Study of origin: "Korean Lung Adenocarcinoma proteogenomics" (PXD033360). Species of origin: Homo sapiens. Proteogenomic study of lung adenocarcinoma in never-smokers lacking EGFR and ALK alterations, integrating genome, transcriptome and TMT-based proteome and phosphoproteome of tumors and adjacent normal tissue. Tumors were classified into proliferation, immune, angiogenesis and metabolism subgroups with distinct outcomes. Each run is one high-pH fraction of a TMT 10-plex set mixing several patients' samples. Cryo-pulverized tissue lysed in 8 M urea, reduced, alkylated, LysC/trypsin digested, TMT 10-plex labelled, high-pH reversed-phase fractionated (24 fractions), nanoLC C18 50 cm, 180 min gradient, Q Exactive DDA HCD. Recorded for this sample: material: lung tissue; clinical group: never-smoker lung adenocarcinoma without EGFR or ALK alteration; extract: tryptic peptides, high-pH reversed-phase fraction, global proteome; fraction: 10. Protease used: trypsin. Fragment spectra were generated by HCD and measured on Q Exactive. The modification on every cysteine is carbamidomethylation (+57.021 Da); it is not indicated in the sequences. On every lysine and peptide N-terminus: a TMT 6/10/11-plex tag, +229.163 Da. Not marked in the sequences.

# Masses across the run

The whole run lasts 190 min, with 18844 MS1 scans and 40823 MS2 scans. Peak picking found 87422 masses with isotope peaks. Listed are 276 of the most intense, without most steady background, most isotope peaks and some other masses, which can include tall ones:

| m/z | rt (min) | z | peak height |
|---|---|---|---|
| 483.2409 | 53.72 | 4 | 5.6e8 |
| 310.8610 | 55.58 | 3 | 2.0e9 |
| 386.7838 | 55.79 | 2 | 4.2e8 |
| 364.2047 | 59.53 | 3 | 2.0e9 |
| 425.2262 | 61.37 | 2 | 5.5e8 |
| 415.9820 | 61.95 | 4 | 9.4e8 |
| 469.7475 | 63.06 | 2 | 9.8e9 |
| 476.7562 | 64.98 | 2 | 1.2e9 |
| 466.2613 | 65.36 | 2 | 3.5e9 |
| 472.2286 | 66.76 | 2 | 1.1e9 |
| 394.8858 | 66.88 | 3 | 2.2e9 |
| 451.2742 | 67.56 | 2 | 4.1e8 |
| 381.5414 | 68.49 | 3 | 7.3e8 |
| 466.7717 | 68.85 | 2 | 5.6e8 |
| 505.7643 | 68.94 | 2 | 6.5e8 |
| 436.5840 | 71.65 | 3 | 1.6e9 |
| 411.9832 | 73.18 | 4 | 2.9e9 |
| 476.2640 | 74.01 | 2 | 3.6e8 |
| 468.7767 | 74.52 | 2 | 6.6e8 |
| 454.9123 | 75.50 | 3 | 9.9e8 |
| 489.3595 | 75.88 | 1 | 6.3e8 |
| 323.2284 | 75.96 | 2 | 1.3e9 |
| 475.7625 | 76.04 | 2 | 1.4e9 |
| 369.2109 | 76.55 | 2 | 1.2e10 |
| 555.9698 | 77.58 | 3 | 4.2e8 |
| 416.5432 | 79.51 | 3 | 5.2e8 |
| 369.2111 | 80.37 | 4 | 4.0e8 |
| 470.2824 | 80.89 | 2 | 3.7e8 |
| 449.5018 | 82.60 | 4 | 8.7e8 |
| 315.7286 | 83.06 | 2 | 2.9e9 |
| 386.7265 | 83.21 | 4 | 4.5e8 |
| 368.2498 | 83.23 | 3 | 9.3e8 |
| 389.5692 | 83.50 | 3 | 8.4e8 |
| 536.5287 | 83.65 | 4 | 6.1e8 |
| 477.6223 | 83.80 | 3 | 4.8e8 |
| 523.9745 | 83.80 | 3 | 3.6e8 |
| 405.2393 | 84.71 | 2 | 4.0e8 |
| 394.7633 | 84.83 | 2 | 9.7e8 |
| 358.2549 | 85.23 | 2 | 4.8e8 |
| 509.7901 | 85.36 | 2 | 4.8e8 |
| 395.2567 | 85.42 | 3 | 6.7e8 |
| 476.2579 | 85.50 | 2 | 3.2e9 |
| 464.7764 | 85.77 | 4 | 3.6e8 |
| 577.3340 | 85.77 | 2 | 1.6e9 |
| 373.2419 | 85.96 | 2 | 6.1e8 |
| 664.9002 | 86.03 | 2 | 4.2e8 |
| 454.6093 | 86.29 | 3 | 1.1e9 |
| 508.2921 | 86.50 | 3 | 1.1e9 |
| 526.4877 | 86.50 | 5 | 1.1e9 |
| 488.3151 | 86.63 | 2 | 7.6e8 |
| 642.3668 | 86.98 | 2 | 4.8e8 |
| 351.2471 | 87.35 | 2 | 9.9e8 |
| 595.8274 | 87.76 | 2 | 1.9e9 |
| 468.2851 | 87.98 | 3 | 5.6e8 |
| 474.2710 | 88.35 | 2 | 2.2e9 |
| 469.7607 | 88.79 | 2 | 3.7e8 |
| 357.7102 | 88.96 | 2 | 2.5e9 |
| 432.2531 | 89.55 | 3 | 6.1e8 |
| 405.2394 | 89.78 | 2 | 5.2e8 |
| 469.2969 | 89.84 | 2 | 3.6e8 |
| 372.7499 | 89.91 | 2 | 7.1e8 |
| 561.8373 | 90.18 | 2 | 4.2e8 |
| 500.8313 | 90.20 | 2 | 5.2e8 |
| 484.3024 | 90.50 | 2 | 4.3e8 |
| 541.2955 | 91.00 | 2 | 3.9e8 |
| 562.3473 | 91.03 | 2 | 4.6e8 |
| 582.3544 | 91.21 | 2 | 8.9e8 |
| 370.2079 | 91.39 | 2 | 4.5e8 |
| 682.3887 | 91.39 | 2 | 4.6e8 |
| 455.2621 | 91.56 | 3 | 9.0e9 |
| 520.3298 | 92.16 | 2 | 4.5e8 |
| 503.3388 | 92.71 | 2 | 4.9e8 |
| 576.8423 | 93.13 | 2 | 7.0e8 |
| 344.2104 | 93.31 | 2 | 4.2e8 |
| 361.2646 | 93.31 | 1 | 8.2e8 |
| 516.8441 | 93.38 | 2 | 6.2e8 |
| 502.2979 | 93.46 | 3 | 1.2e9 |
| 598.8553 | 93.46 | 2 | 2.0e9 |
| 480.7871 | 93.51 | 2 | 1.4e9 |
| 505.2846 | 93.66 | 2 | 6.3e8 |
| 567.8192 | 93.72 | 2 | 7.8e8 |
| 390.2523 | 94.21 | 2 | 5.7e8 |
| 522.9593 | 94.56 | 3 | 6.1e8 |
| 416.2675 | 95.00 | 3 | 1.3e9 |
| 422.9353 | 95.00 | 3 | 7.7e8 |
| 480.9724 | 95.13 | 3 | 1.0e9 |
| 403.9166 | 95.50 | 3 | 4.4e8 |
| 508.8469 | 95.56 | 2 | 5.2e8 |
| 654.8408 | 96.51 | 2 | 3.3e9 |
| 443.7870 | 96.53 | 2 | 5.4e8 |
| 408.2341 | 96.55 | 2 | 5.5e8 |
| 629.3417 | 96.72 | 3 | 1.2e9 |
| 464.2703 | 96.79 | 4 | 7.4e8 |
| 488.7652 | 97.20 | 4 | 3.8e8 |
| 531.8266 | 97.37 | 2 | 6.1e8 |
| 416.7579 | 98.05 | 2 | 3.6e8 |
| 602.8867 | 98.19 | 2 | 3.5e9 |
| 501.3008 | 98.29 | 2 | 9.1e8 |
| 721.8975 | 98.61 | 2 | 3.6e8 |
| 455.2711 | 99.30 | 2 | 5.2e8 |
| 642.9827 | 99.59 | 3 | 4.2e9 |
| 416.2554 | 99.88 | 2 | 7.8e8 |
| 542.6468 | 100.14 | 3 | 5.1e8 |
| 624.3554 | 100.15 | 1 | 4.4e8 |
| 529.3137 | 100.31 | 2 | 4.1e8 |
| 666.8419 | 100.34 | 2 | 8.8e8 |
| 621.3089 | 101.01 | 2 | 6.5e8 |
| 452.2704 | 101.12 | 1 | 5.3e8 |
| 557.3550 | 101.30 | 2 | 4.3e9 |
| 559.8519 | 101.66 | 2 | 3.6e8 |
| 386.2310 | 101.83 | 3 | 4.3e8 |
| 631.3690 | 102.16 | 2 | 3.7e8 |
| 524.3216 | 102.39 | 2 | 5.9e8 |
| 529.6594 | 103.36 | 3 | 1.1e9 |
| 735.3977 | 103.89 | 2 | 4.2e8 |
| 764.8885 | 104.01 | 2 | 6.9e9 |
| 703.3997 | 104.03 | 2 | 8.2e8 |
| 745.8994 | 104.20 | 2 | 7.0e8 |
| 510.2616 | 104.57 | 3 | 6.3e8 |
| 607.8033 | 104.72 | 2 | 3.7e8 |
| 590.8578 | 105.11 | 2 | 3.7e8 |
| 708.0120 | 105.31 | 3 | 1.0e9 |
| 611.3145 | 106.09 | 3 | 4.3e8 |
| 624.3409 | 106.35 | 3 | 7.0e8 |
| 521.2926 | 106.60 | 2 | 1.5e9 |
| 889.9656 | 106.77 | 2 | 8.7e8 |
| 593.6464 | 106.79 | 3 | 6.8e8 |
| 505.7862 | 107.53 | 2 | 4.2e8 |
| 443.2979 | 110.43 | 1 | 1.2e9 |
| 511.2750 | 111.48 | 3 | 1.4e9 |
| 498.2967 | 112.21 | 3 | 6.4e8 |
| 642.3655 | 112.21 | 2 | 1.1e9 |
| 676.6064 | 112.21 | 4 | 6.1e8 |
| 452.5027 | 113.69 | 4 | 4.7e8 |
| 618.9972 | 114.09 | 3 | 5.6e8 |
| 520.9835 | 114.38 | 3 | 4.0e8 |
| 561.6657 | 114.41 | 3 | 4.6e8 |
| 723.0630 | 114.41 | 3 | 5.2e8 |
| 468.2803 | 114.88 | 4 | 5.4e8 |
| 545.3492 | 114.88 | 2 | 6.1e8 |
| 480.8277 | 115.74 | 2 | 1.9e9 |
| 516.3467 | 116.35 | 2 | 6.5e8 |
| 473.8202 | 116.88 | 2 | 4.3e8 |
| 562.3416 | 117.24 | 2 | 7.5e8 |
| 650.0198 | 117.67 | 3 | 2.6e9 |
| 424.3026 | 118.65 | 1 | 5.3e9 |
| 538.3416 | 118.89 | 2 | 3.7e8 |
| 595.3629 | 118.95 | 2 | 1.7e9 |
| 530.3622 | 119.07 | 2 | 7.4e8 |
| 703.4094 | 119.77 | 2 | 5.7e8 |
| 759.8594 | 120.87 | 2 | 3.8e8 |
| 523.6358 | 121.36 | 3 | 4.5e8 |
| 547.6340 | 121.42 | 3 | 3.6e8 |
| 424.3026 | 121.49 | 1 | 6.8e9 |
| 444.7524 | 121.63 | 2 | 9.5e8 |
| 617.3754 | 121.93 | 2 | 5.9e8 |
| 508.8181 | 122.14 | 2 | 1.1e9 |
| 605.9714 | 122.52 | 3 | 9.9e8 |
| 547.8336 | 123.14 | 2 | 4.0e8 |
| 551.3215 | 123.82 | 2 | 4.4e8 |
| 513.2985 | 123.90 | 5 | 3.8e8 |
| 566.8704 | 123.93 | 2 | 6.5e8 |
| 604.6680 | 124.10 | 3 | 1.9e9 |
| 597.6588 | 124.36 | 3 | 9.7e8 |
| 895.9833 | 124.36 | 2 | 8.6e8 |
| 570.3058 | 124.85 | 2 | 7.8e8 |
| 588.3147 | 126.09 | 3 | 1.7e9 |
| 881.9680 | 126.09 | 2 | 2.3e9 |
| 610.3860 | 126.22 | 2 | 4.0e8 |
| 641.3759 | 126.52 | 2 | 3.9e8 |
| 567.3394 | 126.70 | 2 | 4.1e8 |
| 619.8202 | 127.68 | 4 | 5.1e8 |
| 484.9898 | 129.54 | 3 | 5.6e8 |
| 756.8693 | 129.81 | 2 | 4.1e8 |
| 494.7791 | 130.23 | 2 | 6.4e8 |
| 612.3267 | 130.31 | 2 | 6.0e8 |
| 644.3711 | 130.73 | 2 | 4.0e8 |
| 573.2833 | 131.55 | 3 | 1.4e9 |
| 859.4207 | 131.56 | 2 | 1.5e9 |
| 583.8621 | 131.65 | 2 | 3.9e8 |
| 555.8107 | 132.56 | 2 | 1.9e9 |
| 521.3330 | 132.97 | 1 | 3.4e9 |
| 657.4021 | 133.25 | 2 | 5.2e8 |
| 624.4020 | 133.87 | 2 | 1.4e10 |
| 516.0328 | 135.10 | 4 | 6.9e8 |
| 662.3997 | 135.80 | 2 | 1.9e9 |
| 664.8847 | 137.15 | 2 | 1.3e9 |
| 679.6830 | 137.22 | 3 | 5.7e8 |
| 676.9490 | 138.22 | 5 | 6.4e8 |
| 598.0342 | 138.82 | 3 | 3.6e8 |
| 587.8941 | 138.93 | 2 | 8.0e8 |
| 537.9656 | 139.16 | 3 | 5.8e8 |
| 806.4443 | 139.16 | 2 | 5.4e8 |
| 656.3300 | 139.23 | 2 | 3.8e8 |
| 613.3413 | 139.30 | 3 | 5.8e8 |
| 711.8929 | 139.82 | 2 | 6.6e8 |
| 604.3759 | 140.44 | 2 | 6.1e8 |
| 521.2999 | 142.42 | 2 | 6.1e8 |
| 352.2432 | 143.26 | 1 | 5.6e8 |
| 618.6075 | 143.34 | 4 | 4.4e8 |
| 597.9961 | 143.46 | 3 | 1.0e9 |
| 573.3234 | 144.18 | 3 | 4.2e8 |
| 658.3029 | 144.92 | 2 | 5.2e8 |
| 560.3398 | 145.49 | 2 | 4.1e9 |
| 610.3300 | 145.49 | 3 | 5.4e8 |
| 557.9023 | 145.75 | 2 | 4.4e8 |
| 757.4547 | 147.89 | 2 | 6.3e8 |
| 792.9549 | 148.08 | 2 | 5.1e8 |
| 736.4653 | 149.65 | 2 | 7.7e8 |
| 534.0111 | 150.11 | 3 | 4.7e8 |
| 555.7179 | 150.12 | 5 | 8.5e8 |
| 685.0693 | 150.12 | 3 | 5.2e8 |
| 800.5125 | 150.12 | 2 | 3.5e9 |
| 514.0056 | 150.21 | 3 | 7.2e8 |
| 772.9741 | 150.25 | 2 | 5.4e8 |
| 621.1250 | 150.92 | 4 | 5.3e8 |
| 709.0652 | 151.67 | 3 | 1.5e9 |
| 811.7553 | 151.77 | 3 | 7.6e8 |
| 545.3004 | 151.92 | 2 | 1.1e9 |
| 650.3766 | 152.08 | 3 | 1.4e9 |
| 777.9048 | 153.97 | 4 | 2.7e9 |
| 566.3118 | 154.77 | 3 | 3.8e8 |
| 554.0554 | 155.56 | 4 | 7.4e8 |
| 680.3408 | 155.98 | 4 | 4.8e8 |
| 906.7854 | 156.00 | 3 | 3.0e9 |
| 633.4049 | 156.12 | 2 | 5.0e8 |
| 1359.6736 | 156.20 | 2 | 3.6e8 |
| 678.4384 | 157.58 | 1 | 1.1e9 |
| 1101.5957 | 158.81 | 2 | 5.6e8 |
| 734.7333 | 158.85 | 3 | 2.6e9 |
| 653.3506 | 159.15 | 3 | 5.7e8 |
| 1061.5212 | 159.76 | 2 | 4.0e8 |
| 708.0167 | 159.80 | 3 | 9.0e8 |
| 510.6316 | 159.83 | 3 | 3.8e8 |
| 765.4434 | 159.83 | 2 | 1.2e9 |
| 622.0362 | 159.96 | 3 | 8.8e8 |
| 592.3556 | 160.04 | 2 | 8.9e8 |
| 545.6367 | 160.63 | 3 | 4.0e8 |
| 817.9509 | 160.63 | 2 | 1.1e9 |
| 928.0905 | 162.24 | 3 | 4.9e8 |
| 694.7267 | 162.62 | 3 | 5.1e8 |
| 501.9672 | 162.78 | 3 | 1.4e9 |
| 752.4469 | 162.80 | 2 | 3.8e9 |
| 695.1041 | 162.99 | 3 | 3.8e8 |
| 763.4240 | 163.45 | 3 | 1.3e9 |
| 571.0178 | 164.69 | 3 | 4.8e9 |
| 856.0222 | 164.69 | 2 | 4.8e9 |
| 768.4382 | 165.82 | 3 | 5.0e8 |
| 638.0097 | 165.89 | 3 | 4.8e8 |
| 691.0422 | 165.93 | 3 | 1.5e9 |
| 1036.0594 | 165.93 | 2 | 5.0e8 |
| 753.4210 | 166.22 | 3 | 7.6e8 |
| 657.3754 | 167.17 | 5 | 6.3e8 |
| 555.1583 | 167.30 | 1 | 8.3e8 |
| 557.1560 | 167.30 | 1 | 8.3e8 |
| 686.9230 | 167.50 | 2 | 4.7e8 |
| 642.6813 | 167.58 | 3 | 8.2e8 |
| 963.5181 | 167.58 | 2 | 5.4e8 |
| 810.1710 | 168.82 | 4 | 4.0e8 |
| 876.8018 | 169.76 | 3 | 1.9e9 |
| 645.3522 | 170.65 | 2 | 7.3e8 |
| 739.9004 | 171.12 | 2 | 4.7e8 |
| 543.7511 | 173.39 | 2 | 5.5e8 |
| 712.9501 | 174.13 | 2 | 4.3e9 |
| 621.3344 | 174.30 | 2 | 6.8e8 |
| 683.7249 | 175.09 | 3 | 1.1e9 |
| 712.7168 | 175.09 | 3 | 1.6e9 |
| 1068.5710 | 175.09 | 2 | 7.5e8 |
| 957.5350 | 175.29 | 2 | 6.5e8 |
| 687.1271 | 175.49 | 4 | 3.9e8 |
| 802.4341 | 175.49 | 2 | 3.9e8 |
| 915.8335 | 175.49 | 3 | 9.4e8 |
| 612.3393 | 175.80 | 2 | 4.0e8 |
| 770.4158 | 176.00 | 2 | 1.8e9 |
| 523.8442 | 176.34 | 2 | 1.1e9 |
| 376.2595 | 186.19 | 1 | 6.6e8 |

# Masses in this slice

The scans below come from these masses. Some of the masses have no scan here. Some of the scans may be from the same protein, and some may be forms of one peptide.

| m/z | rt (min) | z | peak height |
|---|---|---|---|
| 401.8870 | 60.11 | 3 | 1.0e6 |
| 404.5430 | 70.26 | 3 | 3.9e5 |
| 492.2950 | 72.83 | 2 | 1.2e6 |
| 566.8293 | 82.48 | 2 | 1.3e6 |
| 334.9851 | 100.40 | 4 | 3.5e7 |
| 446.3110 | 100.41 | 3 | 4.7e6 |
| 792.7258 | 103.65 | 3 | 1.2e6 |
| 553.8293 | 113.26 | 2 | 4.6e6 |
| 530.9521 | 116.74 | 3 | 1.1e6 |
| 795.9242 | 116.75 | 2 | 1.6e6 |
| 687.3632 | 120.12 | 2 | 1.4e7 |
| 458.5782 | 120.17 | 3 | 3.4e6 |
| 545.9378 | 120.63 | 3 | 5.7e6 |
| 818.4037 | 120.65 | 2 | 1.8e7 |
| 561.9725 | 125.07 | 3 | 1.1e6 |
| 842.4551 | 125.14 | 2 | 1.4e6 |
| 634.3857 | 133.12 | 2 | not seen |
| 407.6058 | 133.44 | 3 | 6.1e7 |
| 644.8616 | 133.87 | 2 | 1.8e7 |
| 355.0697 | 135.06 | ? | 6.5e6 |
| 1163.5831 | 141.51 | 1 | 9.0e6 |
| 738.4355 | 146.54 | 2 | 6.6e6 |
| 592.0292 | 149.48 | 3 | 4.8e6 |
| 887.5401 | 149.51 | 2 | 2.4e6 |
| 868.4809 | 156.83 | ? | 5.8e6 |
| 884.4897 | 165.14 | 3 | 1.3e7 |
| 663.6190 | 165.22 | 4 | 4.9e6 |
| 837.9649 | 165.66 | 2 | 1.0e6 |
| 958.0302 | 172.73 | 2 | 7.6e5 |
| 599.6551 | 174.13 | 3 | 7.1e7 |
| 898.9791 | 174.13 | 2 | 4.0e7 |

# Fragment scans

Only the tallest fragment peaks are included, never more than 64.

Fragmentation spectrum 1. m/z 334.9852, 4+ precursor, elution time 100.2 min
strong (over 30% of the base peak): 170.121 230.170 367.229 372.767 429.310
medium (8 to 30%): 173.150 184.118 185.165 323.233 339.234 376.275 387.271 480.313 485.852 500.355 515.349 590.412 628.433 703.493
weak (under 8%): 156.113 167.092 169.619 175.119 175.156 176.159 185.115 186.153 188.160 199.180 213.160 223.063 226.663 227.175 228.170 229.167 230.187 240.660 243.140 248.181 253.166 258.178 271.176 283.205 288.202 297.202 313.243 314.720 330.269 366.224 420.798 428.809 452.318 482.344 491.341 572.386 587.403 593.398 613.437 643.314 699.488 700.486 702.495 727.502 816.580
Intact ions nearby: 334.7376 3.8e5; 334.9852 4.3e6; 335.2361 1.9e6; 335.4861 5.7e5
Fragment annotation: 376.275 -> y1 +K, 323.233 -> y3++ +LR, 372.767 -> y4++ +V, 429.310 -> y5++ +L, 485.852 -> y6++ +L, 367.229 -> b1 +H, 184.118 -> b1++, 480.313 -> b2 +L, 240.660 -> b2++, 593.398 -> b3 +L, 297.202 -> b3++, 515.349 -> y2-NH3, 258.178 -> y2-NH3++, 628.433 -> y3-NH3, 314.720 -> y3-NH3++, 727.502 -> y4-NH3, 420.798 -> y5-NH3++, 339.234 -> a1, 452.318 -> a2, 185.165 -> int LV-CO, 199.180 -> int LL-CO, 213.160 -> int LV, 227.175 -> int LL, 482.344 -> int LVLR, 230.170 -> tag ion
Candidate sequences:
- HLLVLRK | 0.98

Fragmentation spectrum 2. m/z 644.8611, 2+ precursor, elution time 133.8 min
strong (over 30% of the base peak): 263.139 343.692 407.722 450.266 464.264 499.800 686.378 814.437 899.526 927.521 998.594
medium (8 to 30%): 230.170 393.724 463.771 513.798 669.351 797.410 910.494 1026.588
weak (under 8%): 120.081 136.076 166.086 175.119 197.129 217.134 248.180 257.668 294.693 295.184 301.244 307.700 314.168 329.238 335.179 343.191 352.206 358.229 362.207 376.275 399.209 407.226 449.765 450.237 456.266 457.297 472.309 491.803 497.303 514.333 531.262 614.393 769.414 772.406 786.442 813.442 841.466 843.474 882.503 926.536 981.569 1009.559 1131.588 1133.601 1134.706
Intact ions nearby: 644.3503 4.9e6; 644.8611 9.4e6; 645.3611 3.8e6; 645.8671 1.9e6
Fragment annotation: 166.086 -> y1 +F, 263.139 -> y2 +P, 362.207 -> y3 +V, 358.229 -> b1 +Q, 514.333 -> b2 +R, 686.378 -> b4 +GD, 343.692 -> b4++, 814.437 -> b5 +Q, 407.722 -> b5++, 927.521 -> b6 +L, 464.264 -> b6++, 1026.588 -> b7 +V, 513.798 -> b7++, 497.303 -> b2-NH3, 669.351 -> b4-NH3, 335.179 -> b4-NH3++, 797.410 -> b5-NH3, 399.209 -> b5-NH3++, 910.494 -> b6-NH3, 1009.559 -> b7-NH3, 786.442 -> a5, 899.526 -> a6, 998.594 -> a7, 197.129 -> int VP, 120.081 -> Imm-F, 230.170 -> tag ion
Candidate sequences:
- QRGDQLVPF | 0.99

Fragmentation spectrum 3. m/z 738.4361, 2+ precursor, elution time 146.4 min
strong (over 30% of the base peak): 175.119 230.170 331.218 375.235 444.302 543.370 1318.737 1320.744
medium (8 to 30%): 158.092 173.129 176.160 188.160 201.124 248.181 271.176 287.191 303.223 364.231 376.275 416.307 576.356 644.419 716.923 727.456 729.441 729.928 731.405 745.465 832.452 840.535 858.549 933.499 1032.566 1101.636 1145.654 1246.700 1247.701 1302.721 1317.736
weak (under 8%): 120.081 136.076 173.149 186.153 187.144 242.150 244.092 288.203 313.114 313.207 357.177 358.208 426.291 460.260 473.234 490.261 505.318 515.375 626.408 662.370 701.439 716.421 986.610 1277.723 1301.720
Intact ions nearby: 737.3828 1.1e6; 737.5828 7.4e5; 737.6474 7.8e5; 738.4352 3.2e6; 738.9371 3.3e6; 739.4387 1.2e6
Fragment annotation: 175.119 -> y1 +R, 288.203 -> y2 +I, 375.235 -> y3 +S, 490.261 -> y4 +D, 731.405 -> y6 +LQ, 832.452 -> y7 +T, 933.499 -> y8 +T, 1032.566 -> y9 +V, 1145.654 -> y10 +I, 331.218 -> b1 +T, 444.302 -> b2 +I, 543.370 -> b3 +V, 644.419 -> b4 +T, 745.465 -> b5 +T, 858.549 -> b6 +L, 986.610 -> b7 +Q, 1101.636 -> b8 +D, 158.092 -> y1-NH3, 271.176 -> y2-NH3, 358.208 -> y3-NH3, 473.234 -> y4-NH3, 426.291 -> b2-H2O, 626.408 -> b4-H2O, 727.456 -> b5-H2O, 840.535 -> b6-H2O, 303.223 -> a1, 416.307 -> a2, 515.375 -> a3, 729.928 -> prec-NH3++, 173.129 -> int VT-CO, 201.124 -> int VT, 242.150 -> int LQ, 244.092 -> int QD, 357.177 -> int LQD, 230.170 -> tag ion
Candidate sequences:
- TIVTTLQDSIR | 0.99

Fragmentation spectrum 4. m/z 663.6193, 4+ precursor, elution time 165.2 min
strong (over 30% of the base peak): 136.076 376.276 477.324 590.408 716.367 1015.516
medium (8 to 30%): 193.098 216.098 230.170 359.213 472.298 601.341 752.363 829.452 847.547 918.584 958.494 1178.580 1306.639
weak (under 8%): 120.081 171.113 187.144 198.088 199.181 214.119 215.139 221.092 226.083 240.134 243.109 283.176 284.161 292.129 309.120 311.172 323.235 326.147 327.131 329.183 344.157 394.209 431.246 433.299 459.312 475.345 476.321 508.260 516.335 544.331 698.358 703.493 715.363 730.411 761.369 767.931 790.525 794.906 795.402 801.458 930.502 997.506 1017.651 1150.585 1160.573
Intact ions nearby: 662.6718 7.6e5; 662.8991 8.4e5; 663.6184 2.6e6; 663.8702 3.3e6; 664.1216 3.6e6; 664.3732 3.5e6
Fragment annotation: 376.276 -> y1 +K, 477.324 -> y2 +T, 590.408 -> y3 +I, 703.493 -> y4 +L, 790.525 -> y5 +S, 847.547 -> y6 +G, 918.584 -> y7 +A, 1017.651 -> y8 +V, 359.213 -> b1 +E, 472.298 -> b2 +L, 601.341 -> b3 +E, 716.367 -> b4 +D, 829.452 -> b5 +L, 958.494 -> b6 +E, 1015.516 -> b7 +G, 1178.580 -> b8 +Y, 1306.639 -> b9 +Q, 459.312 -> y2-H2O, 698.358 -> b4-H2O, 997.506 -> b7-H2O, 1160.573 -> b8-H2O, 801.458 -> a5, 930.502 -> a6, 1150.585 -> a8, 171.113 -> int VA, 187.144 -> int TI-CO, 193.098 -> int GY-CO, 198.088 -> int NT-H2O, 215.139 -> int TI, 216.098 -> int NT, 221.092 -> int GY, 243.109 -> int QN, 292.129 -> int YQ, 311.172 -> int NTI-H2O, 326.147 -> int QNT-H2O, 329.183 -> int NTI, 344.157 -> int QNT, 136.076 -> Imm-Y, 230.170 -> tag ion
Candidate sequences:
- ELEDLEGYQNTIVAGSLITK | 0.99

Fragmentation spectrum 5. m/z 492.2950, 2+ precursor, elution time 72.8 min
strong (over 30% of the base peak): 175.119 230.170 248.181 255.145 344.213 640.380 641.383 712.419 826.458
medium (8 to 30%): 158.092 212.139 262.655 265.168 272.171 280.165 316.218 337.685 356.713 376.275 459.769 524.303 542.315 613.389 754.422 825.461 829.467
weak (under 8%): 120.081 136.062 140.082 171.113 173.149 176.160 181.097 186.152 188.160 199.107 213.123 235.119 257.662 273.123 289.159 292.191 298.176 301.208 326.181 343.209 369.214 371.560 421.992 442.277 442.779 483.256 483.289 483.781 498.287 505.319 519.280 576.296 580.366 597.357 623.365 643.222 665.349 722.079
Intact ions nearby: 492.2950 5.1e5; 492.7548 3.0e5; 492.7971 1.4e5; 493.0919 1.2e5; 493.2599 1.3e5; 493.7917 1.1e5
Fragment annotation: 175.119 -> y1 +R, 272.171 -> y2 +P, 343.209 -> y3 +A, 442.277 -> y4 +V, 640.380 -> y6 +PT, 344.213 -> b1 +N, 542.315 -> b3 +PT, 641.383 -> b4 +V, 712.419 -> b5 +A, 158.092 -> y1-NH3, 255.145 -> y2-NH3, 326.181 -> y3-NH3, 524.303 -> b3-H2O, 316.218 -> a1, 613.389 -> a4, 483.289 -> prec-H2O++, 483.781 -> prec-NH3++, 171.113 -> int VA, 181.097 -> int PT-H2O, 199.107 -> int PT, 280.165 -> int PTV-H2O, 298.176 -> int PTV, 369.214 -> int PTVA, 230.170 -> tag ion
Candidate sequences:
- NPTVAPR | 0.65

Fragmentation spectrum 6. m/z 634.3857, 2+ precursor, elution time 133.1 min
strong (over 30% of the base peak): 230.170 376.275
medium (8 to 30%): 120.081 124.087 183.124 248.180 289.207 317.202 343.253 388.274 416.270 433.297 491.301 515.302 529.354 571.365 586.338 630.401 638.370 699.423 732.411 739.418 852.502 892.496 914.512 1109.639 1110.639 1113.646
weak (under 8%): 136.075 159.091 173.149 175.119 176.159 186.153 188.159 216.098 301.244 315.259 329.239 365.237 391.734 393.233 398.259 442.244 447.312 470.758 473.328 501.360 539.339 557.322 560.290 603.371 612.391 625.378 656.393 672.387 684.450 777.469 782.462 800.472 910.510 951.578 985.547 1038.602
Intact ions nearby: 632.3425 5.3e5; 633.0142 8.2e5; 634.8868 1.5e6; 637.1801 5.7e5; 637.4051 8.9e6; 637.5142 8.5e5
Fragment annotation: 376.275 -> y1 +K, 491.301 -> y2 +D, 638.370 -> y3 +F, 739.418 -> y4 +T, 852.502 -> y5 +I, 951.578 -> y6 +V, 317.202 -> b1 +S, 416.270 -> b2 +V, 529.354 -> b3 +I, 630.401 -> b4 +T, 777.469 -> b5 +F, 892.496 -> b6 +D, 398.259 -> b2-H2O, 612.391 -> b4-H2O, 289.207 -> a1, 388.274 -> a2, 501.360 -> a3, 625.378 -> prec-H2O++, 120.081 -> Imm-F, 230.170 -> tag ion
Candidate sequences:
- SVITFDK | 0.99

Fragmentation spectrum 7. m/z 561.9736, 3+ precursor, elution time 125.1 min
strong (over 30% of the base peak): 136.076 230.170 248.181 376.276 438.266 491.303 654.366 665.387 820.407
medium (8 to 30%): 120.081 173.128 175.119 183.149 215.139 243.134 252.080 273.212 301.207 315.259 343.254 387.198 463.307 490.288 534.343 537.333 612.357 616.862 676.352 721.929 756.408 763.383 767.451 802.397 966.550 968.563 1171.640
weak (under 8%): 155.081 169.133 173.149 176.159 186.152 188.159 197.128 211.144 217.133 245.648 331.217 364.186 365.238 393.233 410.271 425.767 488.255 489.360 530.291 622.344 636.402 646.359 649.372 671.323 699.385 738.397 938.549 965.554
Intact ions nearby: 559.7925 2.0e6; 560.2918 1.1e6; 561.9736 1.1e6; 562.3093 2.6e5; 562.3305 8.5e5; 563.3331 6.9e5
Fragment annotation: 376.276 -> y1 +K, 491.303 -> y2 +D, 654.366 -> y3 +Y, 767.451 -> y4 +I, 343.254 -> b1 +I, 490.288 -> b2 +M(+15.99), 676.352 -> b4 +AD, 763.383 -> b5 +S, 820.407 -> b6 +G, 612.357 -> b4-CH4SO, 699.385 -> b5-CH4SO, 756.408 -> b6-CH4SO, 802.397 -> b6-H2O, 966.550 -> b8-CH4SO, 315.259 -> a1, 136.076 -> Imm-Y, 230.170 -> tag ion
Candidate sequences:
- IM(+15.99)ADSGPIYDK | 0.99

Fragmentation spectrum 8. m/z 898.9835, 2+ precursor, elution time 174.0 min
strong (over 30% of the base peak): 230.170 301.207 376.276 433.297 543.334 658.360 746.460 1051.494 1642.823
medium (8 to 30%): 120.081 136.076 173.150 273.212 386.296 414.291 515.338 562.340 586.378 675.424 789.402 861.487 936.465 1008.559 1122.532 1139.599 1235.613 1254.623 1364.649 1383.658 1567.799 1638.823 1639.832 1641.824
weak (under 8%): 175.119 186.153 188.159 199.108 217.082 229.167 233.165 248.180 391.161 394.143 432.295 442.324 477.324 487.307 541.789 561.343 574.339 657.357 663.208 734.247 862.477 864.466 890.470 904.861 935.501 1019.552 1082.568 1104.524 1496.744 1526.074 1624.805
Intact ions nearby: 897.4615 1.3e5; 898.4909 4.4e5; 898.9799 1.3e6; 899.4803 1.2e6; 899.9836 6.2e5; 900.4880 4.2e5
Fragment annotation: 376.276 -> y1 +K, 433.297 -> y2 +G, 562.340 -> y3 +E, 675.424 -> y4 +L, 746.460 -> y5 +A, 861.487 -> y6 +D, 1008.559 -> y7 +F, 1139.599 -> y8 +M, 1254.623 -> y9 +D, 1383.658 -> y10 +E, 1496.744 -> y11 +L, 301.207 -> b1 +A, 414.291 -> b2 +L, 543.334 -> b3 +E, 658.360 -> b4 +D, 789.402 -> b5 +M, 936.465 -> b6 +F, 1051.494 -> b7 +D, 1122.532 -> b8 +A, 1235.613 -> b9 +L, 1364.649 -> b10 +E, 1104.524 -> b8-H2O, 273.212 -> a1, 386.296 -> a2, 515.338 -> a3, 890.470 -> prec-NH3++, 394.143 -> int DMF, 120.081 -> Imm-F, 230.170 -> tag ion
Candidate sequences:
- ALEDMFDALEGK | 0.90

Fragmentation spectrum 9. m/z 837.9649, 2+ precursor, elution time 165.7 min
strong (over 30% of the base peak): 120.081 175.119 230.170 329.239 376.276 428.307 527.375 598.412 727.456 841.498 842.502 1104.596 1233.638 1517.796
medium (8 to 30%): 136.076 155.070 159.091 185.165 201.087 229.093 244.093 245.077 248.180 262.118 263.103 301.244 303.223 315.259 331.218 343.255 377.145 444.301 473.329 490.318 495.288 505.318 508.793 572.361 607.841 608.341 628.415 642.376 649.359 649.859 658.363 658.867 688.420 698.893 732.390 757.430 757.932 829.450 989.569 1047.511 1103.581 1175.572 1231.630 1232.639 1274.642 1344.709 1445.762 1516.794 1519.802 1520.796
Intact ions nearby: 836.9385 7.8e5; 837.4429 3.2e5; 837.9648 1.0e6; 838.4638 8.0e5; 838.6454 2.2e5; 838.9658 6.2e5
Fragment annotation: 175.119 -> y1 +R, 628.415 -> y5, 1231.630 -> y9, 1344.709 -> y10 +L, 331.218 -> b1 +T, 444.301 -> b2 +L, 572.361 -> b3 +Q, 732.390 -> b4 +C, 1047.511 -> b6 +WE, 1175.572 -> b7 +Q, 1274.642 -> b8 +V, 303.223 -> a1, 829.450 -> prec-NH3++, 159.091 -> Imm-W, 230.170 -> tag ion, 1232.639 -> y9 iso1
Candidate sequences:
- TLQCWEQVLLR | 0.99

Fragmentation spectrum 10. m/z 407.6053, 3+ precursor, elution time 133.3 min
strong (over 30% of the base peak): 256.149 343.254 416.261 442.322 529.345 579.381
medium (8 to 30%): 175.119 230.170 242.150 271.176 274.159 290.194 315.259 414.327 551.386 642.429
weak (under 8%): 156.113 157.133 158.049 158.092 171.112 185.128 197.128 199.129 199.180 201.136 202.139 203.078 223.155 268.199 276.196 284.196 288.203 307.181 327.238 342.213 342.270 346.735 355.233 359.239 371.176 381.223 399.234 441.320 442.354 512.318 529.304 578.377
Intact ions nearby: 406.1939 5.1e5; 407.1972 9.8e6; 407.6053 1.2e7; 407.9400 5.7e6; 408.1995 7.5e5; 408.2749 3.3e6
Fragment annotation: 175.119 -> y1 +R, 288.203 -> y2 +L, 359.239 -> y3 +A, 416.261 -> y4 +G, 529.345 -> y5 +I, 642.429 -> y6 +I, 343.254 -> b1 +L, 442.322 -> b2 +V, 579.381 -> b3 +H, 290.194 -> b3++, 346.735 -> b4++ +I, 158.092 -> y1-NH3, 271.176 -> y2-NH3, 342.213 -> y3-NH3, 399.234 -> y4-NH3, 512.318 -> y5-NH3, 315.259 -> a1, 414.327 -> a2, 551.386 -> a3, 157.133 -> int AL-CO, 171.112 -> int IG, 185.128 -> int AL, 242.150 -> int IGA, 284.196 -> int IIG, 355.233 -> int IIGA, 230.170 -> tag ion
Candidate sequences:
- LVHIIGALR | 0.99

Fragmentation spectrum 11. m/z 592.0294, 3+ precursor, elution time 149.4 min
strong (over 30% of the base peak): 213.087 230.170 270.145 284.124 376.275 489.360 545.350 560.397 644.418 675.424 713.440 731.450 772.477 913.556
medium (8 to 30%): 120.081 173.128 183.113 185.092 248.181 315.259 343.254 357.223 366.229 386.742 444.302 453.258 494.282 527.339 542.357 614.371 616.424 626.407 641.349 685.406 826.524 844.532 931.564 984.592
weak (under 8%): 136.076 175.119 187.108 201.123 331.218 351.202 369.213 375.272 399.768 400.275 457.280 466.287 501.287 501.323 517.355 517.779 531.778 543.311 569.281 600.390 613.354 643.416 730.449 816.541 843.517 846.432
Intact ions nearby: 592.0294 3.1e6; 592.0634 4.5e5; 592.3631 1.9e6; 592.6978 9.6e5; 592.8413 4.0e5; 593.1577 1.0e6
Fragment annotation: 376.275 -> y1 +K, 489.360 -> y2 +L, 560.397 -> y3 +A, 675.424 -> y4 +D, 772.477 -> y5 +P, 386.742 -> y5++, 843.517 -> y6 +A, 343.254 -> b1 +I, 444.302 -> b2 +T, 545.350 -> b3 +T, 644.418 -> b4 +V, 731.450 -> b5 +S, 844.532 -> b6 +L, 931.564 -> b7 +S, 527.339 -> b3-H2O, 626.407 -> b4-H2O, 713.440 -> b5-H2O, 826.524 -> b6-H2O, 913.556 -> b7-H2O, 984.592 -> b8-H2O, 315.259 -> a1, 517.355 -> a3, 616.424 -> a4, 816.541 -> a6, 173.128 -> int TV-CO, 183.113 -> int TV-H2O, 185.092 -> int PD-CO, 187.108 -> int VS, 201.123 -> int TV, 213.087 -> int PD, 284.124 -> int APD, 369.213 -> int LSAP, 230.170 -> tag ion
Candidate sequences:
- ITTVSLSAPDALK | 0.99

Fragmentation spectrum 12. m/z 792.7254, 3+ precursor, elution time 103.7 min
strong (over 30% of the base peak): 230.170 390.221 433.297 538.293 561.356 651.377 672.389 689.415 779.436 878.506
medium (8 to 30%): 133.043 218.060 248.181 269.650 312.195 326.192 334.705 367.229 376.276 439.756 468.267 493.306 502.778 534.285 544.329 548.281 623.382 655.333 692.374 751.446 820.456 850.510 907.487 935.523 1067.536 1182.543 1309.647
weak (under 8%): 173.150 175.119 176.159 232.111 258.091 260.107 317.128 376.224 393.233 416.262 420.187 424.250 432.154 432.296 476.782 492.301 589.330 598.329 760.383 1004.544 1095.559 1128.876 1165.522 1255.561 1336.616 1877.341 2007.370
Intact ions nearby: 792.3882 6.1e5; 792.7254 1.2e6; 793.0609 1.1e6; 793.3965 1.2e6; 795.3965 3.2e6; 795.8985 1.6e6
Fragment annotation: 376.276 -> y1 +K, 433.297 -> y2 +G, 561.356 -> y3 +Q, 689.415 -> y4 +Q, 820.456 -> y5 +M, 907.487 -> y6 +S, 1182.543 -> y8 +DC, 367.229 -> b1 +H, 424.250 -> b2 +G, 538.293 -> b3 +N, 269.650 -> b3++, 651.377 -> b4 +I, 326.192 -> b4++, 779.436 -> b5 +Q, 390.221 -> b5++, 878.506 -> b6 +V, 439.756 -> b6++, 935.523 -> b7 +G, 468.267 -> b7++, 1095.559 -> b8 +C, 548.281 -> b8++, 1309.647 -> b10 +VD, 655.333 -> b10++, 544.329 -> y3-NH3, 672.389 -> y4-NH3, 1165.522 -> y8-NH3, 623.382 -> a4, 751.446 -> a5, 850.510 -> a6, 218.060 -> int GC, 232.111 -> int CV-CO, 260.107 -> int CV, 317.128 -> int VGC, 432.154 -> int GCVD, 133.043 -> Imm-C(cam), 230.170 -> tag ion
Candidate sequences:
- HGNIQVGCVDCSMQQGK | 0.99

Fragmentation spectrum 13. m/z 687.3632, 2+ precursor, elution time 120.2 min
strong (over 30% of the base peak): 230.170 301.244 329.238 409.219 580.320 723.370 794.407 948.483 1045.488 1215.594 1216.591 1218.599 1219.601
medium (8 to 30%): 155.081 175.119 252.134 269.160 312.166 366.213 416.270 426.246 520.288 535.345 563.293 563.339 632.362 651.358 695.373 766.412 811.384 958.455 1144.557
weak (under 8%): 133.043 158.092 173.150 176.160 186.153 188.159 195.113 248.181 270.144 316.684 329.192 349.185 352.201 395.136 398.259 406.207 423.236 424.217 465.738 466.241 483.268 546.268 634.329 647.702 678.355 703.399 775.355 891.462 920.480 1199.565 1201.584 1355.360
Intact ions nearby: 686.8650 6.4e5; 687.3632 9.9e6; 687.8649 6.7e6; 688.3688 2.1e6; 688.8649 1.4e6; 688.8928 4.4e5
Fragment annotation: 175.119 -> y1 +R, 329.192 -> y3 +PG, 426.246 -> y4 +P, 483.268 -> y5 +G, 580.320 -> y6 +P, 651.358 -> y7 +A, 811.384 -> y8 +C, 958.455 -> y9 +F, 1045.488 -> y10 +S, 329.238 -> b1 +V, 416.270 -> b2 +S, 563.339 -> b3 +F, 723.370 -> b4 +C, 794.407 -> b5 +A, 891.462 -> b6 +P, 948.483 -> b7 +G, 158.092 -> y1-NH3, 312.166 -> y3-NH3, 409.219 -> y4-NH3, 466.241 -> y5-NH3, 563.293 -> y6-NH3, 634.329 -> y7-NH3, 398.259 -> b2-H2O, 301.244 -> a1, 535.345 -> a3, 695.373 -> a4, 766.412 -> a5, 920.480 -> a7, 678.355 -> prec-H2O++, 155.081 -> int PG, 195.113 -> int PP, 252.134 -> int PGP, 349.185 -> int PGPP, 395.136 -> int SFC, 406.207 -> int PGPPG, 133.043 -> Imm-C(cam), 230.170 -> tag ion
Candidate sequences:
- VSFCAPGPPGR | 0.99

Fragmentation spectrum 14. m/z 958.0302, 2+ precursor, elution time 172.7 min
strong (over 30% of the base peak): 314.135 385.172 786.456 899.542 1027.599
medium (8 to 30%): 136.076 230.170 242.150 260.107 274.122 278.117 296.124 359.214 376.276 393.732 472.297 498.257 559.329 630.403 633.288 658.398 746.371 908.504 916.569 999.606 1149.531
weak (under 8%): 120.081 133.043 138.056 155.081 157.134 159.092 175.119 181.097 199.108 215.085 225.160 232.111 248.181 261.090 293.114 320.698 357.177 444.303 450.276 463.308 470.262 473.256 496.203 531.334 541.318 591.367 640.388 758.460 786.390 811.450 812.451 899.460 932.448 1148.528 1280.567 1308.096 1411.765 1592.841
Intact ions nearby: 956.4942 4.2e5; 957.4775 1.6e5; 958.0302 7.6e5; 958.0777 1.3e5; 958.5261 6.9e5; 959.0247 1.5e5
Fragment annotation: 278.117 -> y2 +CV, 359.214 -> b1 +E, 472.297 -> b2 +L, 559.329 -> b3 +S, 658.398 -> b4 +V, 786.456 -> b5 +Q, 899.542 -> b6 +L, 1027.599 -> b7 +Q, 1411.765 -> b11, 260.107 -> y2-H2O, 541.318 -> b3-H2O, 640.388 -> b4-H2O, 444.303 -> a2, 531.334 -> a3, 630.403 -> a4, 758.460 -> a5, 999.606 -> a7, 181.097 -> int PT-H2O, 199.108 -> int PT, 242.150 -> int QL, 274.122 -> int LC, 296.124 -> int PTD-H2O, 314.135 -> int PTD, 385.172 -> int PTDA, 498.257 -> int PTDAL, 133.043 -> Imm-C(cam), 230.170 -> tag ion
Candidate sequences:
- ELSVQLQPTDALLCV | 0.90

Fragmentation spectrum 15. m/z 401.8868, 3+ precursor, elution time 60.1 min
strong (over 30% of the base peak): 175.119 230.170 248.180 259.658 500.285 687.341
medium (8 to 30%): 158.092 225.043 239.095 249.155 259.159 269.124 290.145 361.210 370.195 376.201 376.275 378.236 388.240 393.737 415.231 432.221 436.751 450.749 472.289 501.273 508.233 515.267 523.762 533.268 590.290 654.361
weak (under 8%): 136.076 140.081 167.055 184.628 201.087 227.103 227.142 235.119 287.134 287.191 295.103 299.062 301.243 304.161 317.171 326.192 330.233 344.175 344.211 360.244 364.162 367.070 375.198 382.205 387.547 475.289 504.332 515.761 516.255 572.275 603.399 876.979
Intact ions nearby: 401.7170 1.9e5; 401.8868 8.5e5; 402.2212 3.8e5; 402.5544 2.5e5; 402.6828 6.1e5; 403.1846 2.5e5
Fragment annotation: 175.119 -> y1 +R, 304.161 -> y2 +E, 375.198 -> y3 +A, 432.221 -> y4 +G, 533.268 -> y5 +T, 590.290 -> y6 +G, 687.341 -> y7 +P, 344.175 -> y7++, 361.210 -> b1 +M, 259.159 -> b2++ +R, 415.231 -> b6++, 450.749 -> b7++ +A, 515.267 -> b8++ +E, 158.092 -> y1-NH3, 287.134 -> y2-NH3, 572.275 -> y6-H2O, 500.285 -> b2-NH3, 654.361 -> b4-NH3, 201.087 -> int AE, 230.170 -> tag ion
Candidate sequences:
- MRPGTGAER | 0.99

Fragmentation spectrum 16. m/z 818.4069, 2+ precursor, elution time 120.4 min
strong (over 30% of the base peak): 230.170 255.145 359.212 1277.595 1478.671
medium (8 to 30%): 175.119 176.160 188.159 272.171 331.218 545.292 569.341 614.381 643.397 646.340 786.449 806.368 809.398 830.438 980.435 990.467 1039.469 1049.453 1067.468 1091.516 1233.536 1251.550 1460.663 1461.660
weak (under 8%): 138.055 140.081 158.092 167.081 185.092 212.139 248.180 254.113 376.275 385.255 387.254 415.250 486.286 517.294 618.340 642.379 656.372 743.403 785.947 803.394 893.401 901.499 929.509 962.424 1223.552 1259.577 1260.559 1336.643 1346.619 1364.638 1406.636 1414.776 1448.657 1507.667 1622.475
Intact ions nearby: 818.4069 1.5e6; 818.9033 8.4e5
Fragment annotation: 175.119 -> y1 +R, 272.171 -> y2 +P, 385.255 -> y3 +L, 569.341 -> y5 +PS, 656.372 -> y6 +S, 743.403 -> y7 +S, 830.438 -> y8 +S, 990.467 -> y9 +C, 1091.516 -> y10 +T, 1277.595 -> y11 +W, 359.212 -> b1 +E, 545.292 -> b2 +W, 646.340 -> b3 +T, 806.368 -> b4 +C, 893.401 -> b5 +S, 980.435 -> b6 +S, 1067.468 -> b7 +S, 1251.550 -> b9 +PS, 1364.638 -> b10 +L, 158.092 -> y1-NH3, 255.145 -> y2-NH3, 1259.577 -> y11-H2O, 1260.559 -> y11-NH3, 962.424 -> b6-H2O, 1049.453 -> b7-H2O, 1233.536 -> b9-H2O, 1346.619 -> b10-H2O, 331.218 -> a1, 517.294 -> a2, 618.340 -> a3, 1039.469 -> a7, 1223.552 -> a9, 1336.643 -> a10, 809.398 -> prec-H2O++, 167.081 -> int SP-H2O, 185.092 -> int SP, 230.170 -> tag ion
Candidate sequences:
- EWTCSSSPSLPR | 0.99

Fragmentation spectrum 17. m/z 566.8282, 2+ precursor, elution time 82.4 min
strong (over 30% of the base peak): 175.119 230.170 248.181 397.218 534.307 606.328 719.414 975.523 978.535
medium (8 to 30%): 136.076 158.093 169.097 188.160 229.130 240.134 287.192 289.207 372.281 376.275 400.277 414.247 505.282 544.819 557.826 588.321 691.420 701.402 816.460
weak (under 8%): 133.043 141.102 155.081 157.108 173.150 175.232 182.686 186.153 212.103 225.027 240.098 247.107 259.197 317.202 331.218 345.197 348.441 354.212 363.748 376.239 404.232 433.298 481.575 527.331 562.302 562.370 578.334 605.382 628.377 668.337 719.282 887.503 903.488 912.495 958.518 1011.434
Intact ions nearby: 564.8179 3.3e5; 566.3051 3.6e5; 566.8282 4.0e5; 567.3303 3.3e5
Fragment annotation: 175.119 -> y1 +R, 414.247 -> y4 +PAA, 527.331 -> y5 +L, 628.377 -> y6 +T, 317.202 -> b1 +S, 404.232 -> b2 +S, 505.282 -> b3 +T, 606.328 -> b4 +T, 719.414 -> b5 +L, 816.460 -> b6 +P, 887.503 -> b7 +A, 157.108 -> y1-H2O, 158.093 -> y1-NH3, 229.130 -> y2-NH3, 397.218 -> y4-NH3, 588.321 -> b4-H2O, 701.402 -> b5-H2O, 289.207 -> a1, 376.239 -> a2, 578.334 -> a4, 691.420 -> a5, 557.826 -> prec-H2O++, 141.102 -> int PA-CO, 169.097 -> int PA, 240.134 -> int PAA, 230.170 -> tag ion
Candidate sequences:
- SSTTLPAAR | 0.99

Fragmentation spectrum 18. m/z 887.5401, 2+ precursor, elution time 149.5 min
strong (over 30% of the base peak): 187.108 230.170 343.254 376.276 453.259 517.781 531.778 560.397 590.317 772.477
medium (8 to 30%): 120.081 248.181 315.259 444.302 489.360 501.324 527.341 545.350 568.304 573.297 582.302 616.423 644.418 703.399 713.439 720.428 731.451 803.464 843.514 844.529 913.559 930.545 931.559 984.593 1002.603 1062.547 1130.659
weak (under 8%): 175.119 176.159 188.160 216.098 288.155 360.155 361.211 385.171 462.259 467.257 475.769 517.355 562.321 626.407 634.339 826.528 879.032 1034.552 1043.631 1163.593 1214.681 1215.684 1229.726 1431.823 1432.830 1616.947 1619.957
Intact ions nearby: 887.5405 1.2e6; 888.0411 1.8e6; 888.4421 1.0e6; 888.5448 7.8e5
The same neutral mass as scan 11, at another charge and at about the same time. Shared peaks include that scan's b5, b6, b7, y1, y2, y3, y5 and y6.
Fragment annotation: 376.276 -> y1 +K, 489.360 -> y2 +L, 560.397 -> y3 +A, 772.477 -> y5 +PD, 843.514 -> y6 +A, 930.545 -> y7 +S, 1043.631 -> y8 +L, 1130.659 -> y9 +S, 1229.726 -> y10 +V, 1431.823 -> y12 +TT, 343.254 -> b1 +I, 444.302 -> b2 +T, 545.350 -> b3 +T, 644.418 -> b4 +V, 731.451 -> b5 +S, 844.529 -> b6 +L, 931.559 -> b7 +S, 1002.603 -> b8 +A, 1214.681 -> b10 +PD, 527.341 -> b3-H2O, 626.407 -> b4-H2O, 713.439 -> b5-H2O, 826.528 -> b6-H2O, 913.559 -> b7-H2O, 984.593 -> b8-H2O, 315.259 -> a1, 517.355 -> a3, 616.423 -> a4, 879.032 -> prec-NH3++, 187.108 -> int VS, 288.155 -> int TVS, 230.170 -> tag ion, 1215.684 -> b10 iso1, 1432.830 -> y12 iso1
Candidate sequences:
- ITTVSLSAPDALK | 0.99

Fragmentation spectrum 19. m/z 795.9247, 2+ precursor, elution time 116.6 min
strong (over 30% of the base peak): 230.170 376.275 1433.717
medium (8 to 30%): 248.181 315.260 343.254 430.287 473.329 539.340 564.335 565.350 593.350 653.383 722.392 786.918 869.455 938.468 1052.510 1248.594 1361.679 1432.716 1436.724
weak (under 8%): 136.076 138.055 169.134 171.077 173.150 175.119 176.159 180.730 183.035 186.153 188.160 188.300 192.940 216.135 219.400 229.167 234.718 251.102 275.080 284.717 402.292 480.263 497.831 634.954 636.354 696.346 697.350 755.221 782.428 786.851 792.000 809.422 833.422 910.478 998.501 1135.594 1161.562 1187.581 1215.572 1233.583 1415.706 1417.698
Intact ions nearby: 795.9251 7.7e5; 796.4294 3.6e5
Fragment annotation: 376.275 -> y1 +K, 539.340 -> y2 +Y, 653.383 -> y3 +N, 782.428 -> y4 +E, 869.455 -> y5 +S, 998.501 -> y6 +E, 1161.562 -> y7 +Y, 1248.594 -> y8 +S, 343.254 -> b1 +L, 430.287 -> b2 +S, 593.350 -> b3 +Y, 722.392 -> b4 +E, 809.422 -> b5 +S, 938.468 -> b6 +E, 1052.510 -> b7 +N, 1215.572 -> b8 +Y, 636.354 -> y3-NH3, 315.260 -> a1, 402.292 -> a2, 565.350 -> a3, 910.478 -> a6, 1187.581 -> a8, 786.918 -> prec-H2O++, 251.102 -> int SY, 136.076 -> Imm-Y, 230.170 -> tag ion
Candidate sequences:
- LSYESENYK | 0.99

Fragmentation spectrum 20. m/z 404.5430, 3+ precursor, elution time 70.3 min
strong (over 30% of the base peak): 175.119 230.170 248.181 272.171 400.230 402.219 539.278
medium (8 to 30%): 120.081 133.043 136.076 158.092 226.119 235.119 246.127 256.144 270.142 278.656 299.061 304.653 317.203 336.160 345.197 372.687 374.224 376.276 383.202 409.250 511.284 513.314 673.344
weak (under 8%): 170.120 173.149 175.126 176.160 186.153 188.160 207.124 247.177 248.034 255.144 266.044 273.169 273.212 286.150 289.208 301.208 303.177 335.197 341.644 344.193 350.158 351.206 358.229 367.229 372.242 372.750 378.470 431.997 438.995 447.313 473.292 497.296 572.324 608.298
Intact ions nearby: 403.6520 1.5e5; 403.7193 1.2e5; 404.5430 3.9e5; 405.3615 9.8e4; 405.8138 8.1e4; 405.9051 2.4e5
Fragment annotation: 175.119 -> y1 +R, 303.177 -> y2 +Q, 400.230 -> y3 +P, 513.314 -> y4 +I, 673.344 -> y5 +C, 345.197 -> b1 +N(+0.98), 402.219 -> b2 +G, 539.278 -> b3 +H, 270.142 -> b3++, 350.158 -> b4++ +C, 158.092 -> y1-NH3, 286.150 -> y2-NH3, 383.202 -> y3-NH3, 341.644 -> b4-NH3++, 317.203 -> a1, 374.224 -> a2, 511.284 -> a3, 133.043 -> Imm-C(cam), 230.170 -> tag ion
Candidate sequences:
- N(+0.98)GHCIPQR | 0.99

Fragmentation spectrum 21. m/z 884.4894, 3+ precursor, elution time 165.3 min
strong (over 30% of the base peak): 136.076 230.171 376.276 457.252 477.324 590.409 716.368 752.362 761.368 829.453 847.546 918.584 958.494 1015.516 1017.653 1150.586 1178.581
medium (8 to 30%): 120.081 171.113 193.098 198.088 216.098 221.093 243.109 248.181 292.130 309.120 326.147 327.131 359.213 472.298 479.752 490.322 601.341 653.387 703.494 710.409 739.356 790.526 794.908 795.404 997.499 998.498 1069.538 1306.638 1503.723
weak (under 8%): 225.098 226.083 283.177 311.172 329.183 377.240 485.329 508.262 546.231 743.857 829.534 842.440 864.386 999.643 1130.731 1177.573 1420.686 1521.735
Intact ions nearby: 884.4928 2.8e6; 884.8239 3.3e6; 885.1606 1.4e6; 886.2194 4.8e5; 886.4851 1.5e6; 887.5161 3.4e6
Same neutral mass as scan 4, in a different charge state and at about the same time. The peaks in common include that scan's y1, y2, y3, y4, y5, y6, y7 and y8.
Fragment annotation: 376.276 -> y1 +K, 477.324 -> y2 +T, 590.409 -> y3 +I, 703.494 -> y4 +L, 790.526 -> y5 +S, 847.546 -> y6 +G, 918.584 -> y7 +A, 1017.653 -> y8 +V, 1130.731 -> y9 +I, 359.213 -> b1 +E, 472.298 -> b2 +L, 601.341 -> b3 +E, 716.368 -> b4 +D, 829.453 -> b5 +L, 958.494 -> b6 +E, 1015.516 -> b7 +G, 1178.581 -> b8 +Y, 1306.638 -> b9 +Q, 1420.686 -> b10 +N, 1521.735 -> b11 +T, 829.534 -> y6-H2O, 999.643 -> y8-H2O, 997.499 -> b7-H2O, 1503.723 -> b11-H2O, 1150.586 -> a8, 171.113 -> int VA, 193.098 -> int GY-CO, 198.088 -> int NT-H2O, 216.098 -> int NT, 221.093 -> int GY, 243.109 -> int QN, 292.130 -> int YQ, 311.172 -> int NTI-H2O, 329.183 -> int NTI, 136.076 -> Imm-Y, 230.171 -> tag ion, 998.498 -> b7-H2O iso1
Candidate sequences:
- ELEDLEGYQNTIVAGSLITK | 0.99

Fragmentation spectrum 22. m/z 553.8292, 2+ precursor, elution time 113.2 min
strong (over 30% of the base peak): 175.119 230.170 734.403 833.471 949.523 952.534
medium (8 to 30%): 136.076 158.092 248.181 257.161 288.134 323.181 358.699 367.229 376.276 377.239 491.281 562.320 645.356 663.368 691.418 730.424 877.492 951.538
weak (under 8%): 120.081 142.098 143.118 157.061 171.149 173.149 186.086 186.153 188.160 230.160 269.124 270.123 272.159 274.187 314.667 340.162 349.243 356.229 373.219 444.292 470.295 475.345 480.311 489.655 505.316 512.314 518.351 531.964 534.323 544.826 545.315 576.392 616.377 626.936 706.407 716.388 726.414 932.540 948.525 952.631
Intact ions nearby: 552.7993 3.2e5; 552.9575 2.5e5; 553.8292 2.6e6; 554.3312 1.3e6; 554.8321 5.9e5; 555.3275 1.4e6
Fragment annotation: 175.119 -> y1 +R, 274.187 -> y2 +V, 444.292 -> y4 +AV, 616.377 -> y6 +AT, 730.424 -> y7 +N, 377.239 -> b1 +F, 491.281 -> b2 +N, 562.320 -> b3 +A, 663.368 -> b4 +T, 734.403 -> b5 +A, 833.471 -> b6 +V, 932.540 -> b7 +V, 158.092 -> y1-NH3, 257.161 -> y2-NH3, 356.229 -> y3-NH3, 645.356 -> b4-H2O, 716.388 -> b5-H2O, 349.243 -> a1, 534.323 -> a3, 706.407 -> a5, 544.826 -> prec-H2O++, 545.315 -> prec-NH3++, 186.086 -> int NA, 272.159 -> int TAV, 120.081 -> Imm-F, 230.170 -> tag ion
Candidate sequences:
- FNATAVVR | 0.99

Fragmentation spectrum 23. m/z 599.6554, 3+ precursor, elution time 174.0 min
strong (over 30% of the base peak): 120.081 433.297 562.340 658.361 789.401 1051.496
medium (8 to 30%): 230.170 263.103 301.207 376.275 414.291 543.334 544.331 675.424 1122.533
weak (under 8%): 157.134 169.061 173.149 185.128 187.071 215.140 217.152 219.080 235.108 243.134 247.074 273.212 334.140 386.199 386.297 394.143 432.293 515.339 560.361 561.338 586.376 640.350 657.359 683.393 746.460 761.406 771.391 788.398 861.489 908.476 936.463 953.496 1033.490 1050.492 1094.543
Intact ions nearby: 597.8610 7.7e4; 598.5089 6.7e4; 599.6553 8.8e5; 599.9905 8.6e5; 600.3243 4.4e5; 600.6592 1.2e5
The same neutral mass as scan 8, at another charge and at about the same time. Shared peaks include that scan's b7, b8, y1, y2, y3, y4, y5 and y6.
Fragment annotation: 376.275 -> y1 +K, 433.297 -> y2 +G, 217.152 -> y2++, 562.340 -> y3 +E, 675.424 -> y4 +L, 746.460 -> y5 +A, 861.489 -> y6 +D, 301.207 -> b1 +A, 414.291 -> b2 +L, 543.334 -> b3 +E, 658.361 -> b4 +D, 789.401 -> b5 +M, 936.463 -> b6 +F, 1051.496 -> b7 +D, 1122.533 -> b8 +A, 544.331 -> y3-H2O, 640.350 -> b4-H2O, 771.391 -> b5-H2O, 1033.490 -> b7-H2O, 273.212 -> a1, 386.297 -> a2, 515.339 -> a3, 761.406 -> a5, 908.476 -> a6, 1094.543 -> a8, 157.134 -> int AL-CO, 185.128 -> int AL, 187.071 -> int DA, 215.140 -> int LE-CO, 219.080 -> int DM-CO, 235.108 -> int FD-CO, 243.134 -> int LE, 247.074 -> int DM, 263.103 -> int FD, 334.140 -> int FDA, 394.143 -> int DMF, 120.081 -> Imm-F, 230.170 -> tag ion
Candidate sequences:
- ALEDMFDALEGK | 0.99

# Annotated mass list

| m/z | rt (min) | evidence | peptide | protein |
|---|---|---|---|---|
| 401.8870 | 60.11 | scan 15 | MRPGTGAER | PRPF40A |
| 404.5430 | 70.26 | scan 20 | N(+0.98)GHCIPQR | SORL1 |
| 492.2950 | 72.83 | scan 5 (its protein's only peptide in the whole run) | NPTVAPR (uncertain) | CAPN15, if the peptide is right (rests on one peptide) |
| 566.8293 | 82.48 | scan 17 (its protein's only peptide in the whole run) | SSTTLPAAR | PKP4 (rests on one peptide) |
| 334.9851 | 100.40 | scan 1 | HLLVLRK | CPT2 |
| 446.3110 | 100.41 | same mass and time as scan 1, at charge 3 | HLLVLRK | CPT2 |
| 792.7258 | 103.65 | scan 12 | HGNIQVGCVDCSMQQGK | DMXL1 |
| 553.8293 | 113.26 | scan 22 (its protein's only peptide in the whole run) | FNATAVVR | CAMK1D (or a close relative) (rests on one peptide) |
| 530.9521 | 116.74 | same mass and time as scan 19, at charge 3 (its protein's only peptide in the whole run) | LSYESENYK | SUN1 (or a close relative) (rests on one peptide) |
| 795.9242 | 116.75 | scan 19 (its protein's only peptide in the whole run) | LSYESENYK | SUN1 (or a close relative) (rests on one peptide) |
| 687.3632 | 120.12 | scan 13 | VSFCAPGPPGR | RAVER1 |
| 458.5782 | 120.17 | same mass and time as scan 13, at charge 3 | VSFCAPGPPGR | RAVER1 |
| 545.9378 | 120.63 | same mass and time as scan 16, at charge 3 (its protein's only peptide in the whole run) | EWTCSSSPSLPR | ITLN1 (rests on one peptide) |
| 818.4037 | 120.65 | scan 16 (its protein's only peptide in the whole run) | EWTCSSSPSLPR | ITLN1 (rests on one peptide) |
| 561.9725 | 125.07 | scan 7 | IM(+15.99)ADSGPIYDK | THBS1 |
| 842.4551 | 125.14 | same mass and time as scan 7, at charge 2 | IM(+15.99)ADSGPIYDK | THBS1 |
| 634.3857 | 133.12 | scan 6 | SVITFDK | SORL1 |
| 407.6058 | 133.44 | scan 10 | LVHIIGALR | TMEM43 |
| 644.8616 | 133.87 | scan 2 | QRGDQLVPF | TMEM43 |
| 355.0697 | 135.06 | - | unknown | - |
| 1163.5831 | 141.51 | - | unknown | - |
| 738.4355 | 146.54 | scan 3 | TIVTTLQDSIR | THBS1 |
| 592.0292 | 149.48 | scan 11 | ITTVSLSAPDALK | SORL1 |
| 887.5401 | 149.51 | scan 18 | ITTVSLSAPDALK | SORL1 |
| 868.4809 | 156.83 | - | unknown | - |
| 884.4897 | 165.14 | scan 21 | ELEDLEGYQNTIVAGSLITK | PRPF40A |
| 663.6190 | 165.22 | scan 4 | ELEDLEGYQNTIVAGSLITK | PRPF40A |
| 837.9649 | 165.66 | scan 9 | TLQCWEQVLLR | DMXL1 |
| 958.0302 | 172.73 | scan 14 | ELSVQLQPTDALLCV | RAVER1 |
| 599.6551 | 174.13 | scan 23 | ALEDMFDALEGK | CPT2 |
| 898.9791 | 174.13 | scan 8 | ALEDMFDALEGK | CPT2 |

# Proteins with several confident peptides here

- Scans 1, 8 and 23: 2 peptides of Carnitine O-palmitoyltransferase 2, mitochondrial (CPT2, P23786). These scans cover residues 242-248 and 643-654 of its 658 residues.
- Scans 2 and 10: 2 peptides of Transmembrane protein 43 (TMEM43, Q9BTV4). These scans cover residues 88-96 and 267-275 of its 400 residues.
- Scans 3 and 7: 2 peptides of Thrombospondin-1 (THBS1, P07996). These scans cover residues 289-299 and 1131-1141 of its 1170 residues.
- Scans 4, 15 and 21: 2 peptides of Pre-mRNA-processing factor 40 homolog A (PRPF40A, O75400). These scans cover residues 1-9 and 214-233 of its 957 residues.
- Scans 6, 11, 18 and 20: 3 peptides of Sortilin-related receptor (SORL1, Q92673). These scans cover residues 440-446, 1208-1215 and 2019-2031 of its 2214 residues.
- Scans 9 and 12: 2 peptides of DmX-like protein 1 (DMXL1, Q9Y485). These scans cover residues 55-71 and 2529-2539 of its 3027 residues.
- Scans 13 and 14: 2 peptides of Ribonucleoprotein PTB-binding 1 (RAVER1, Q8IY67). These scans cover residues 122-136 and 294-304 of its 606 residues.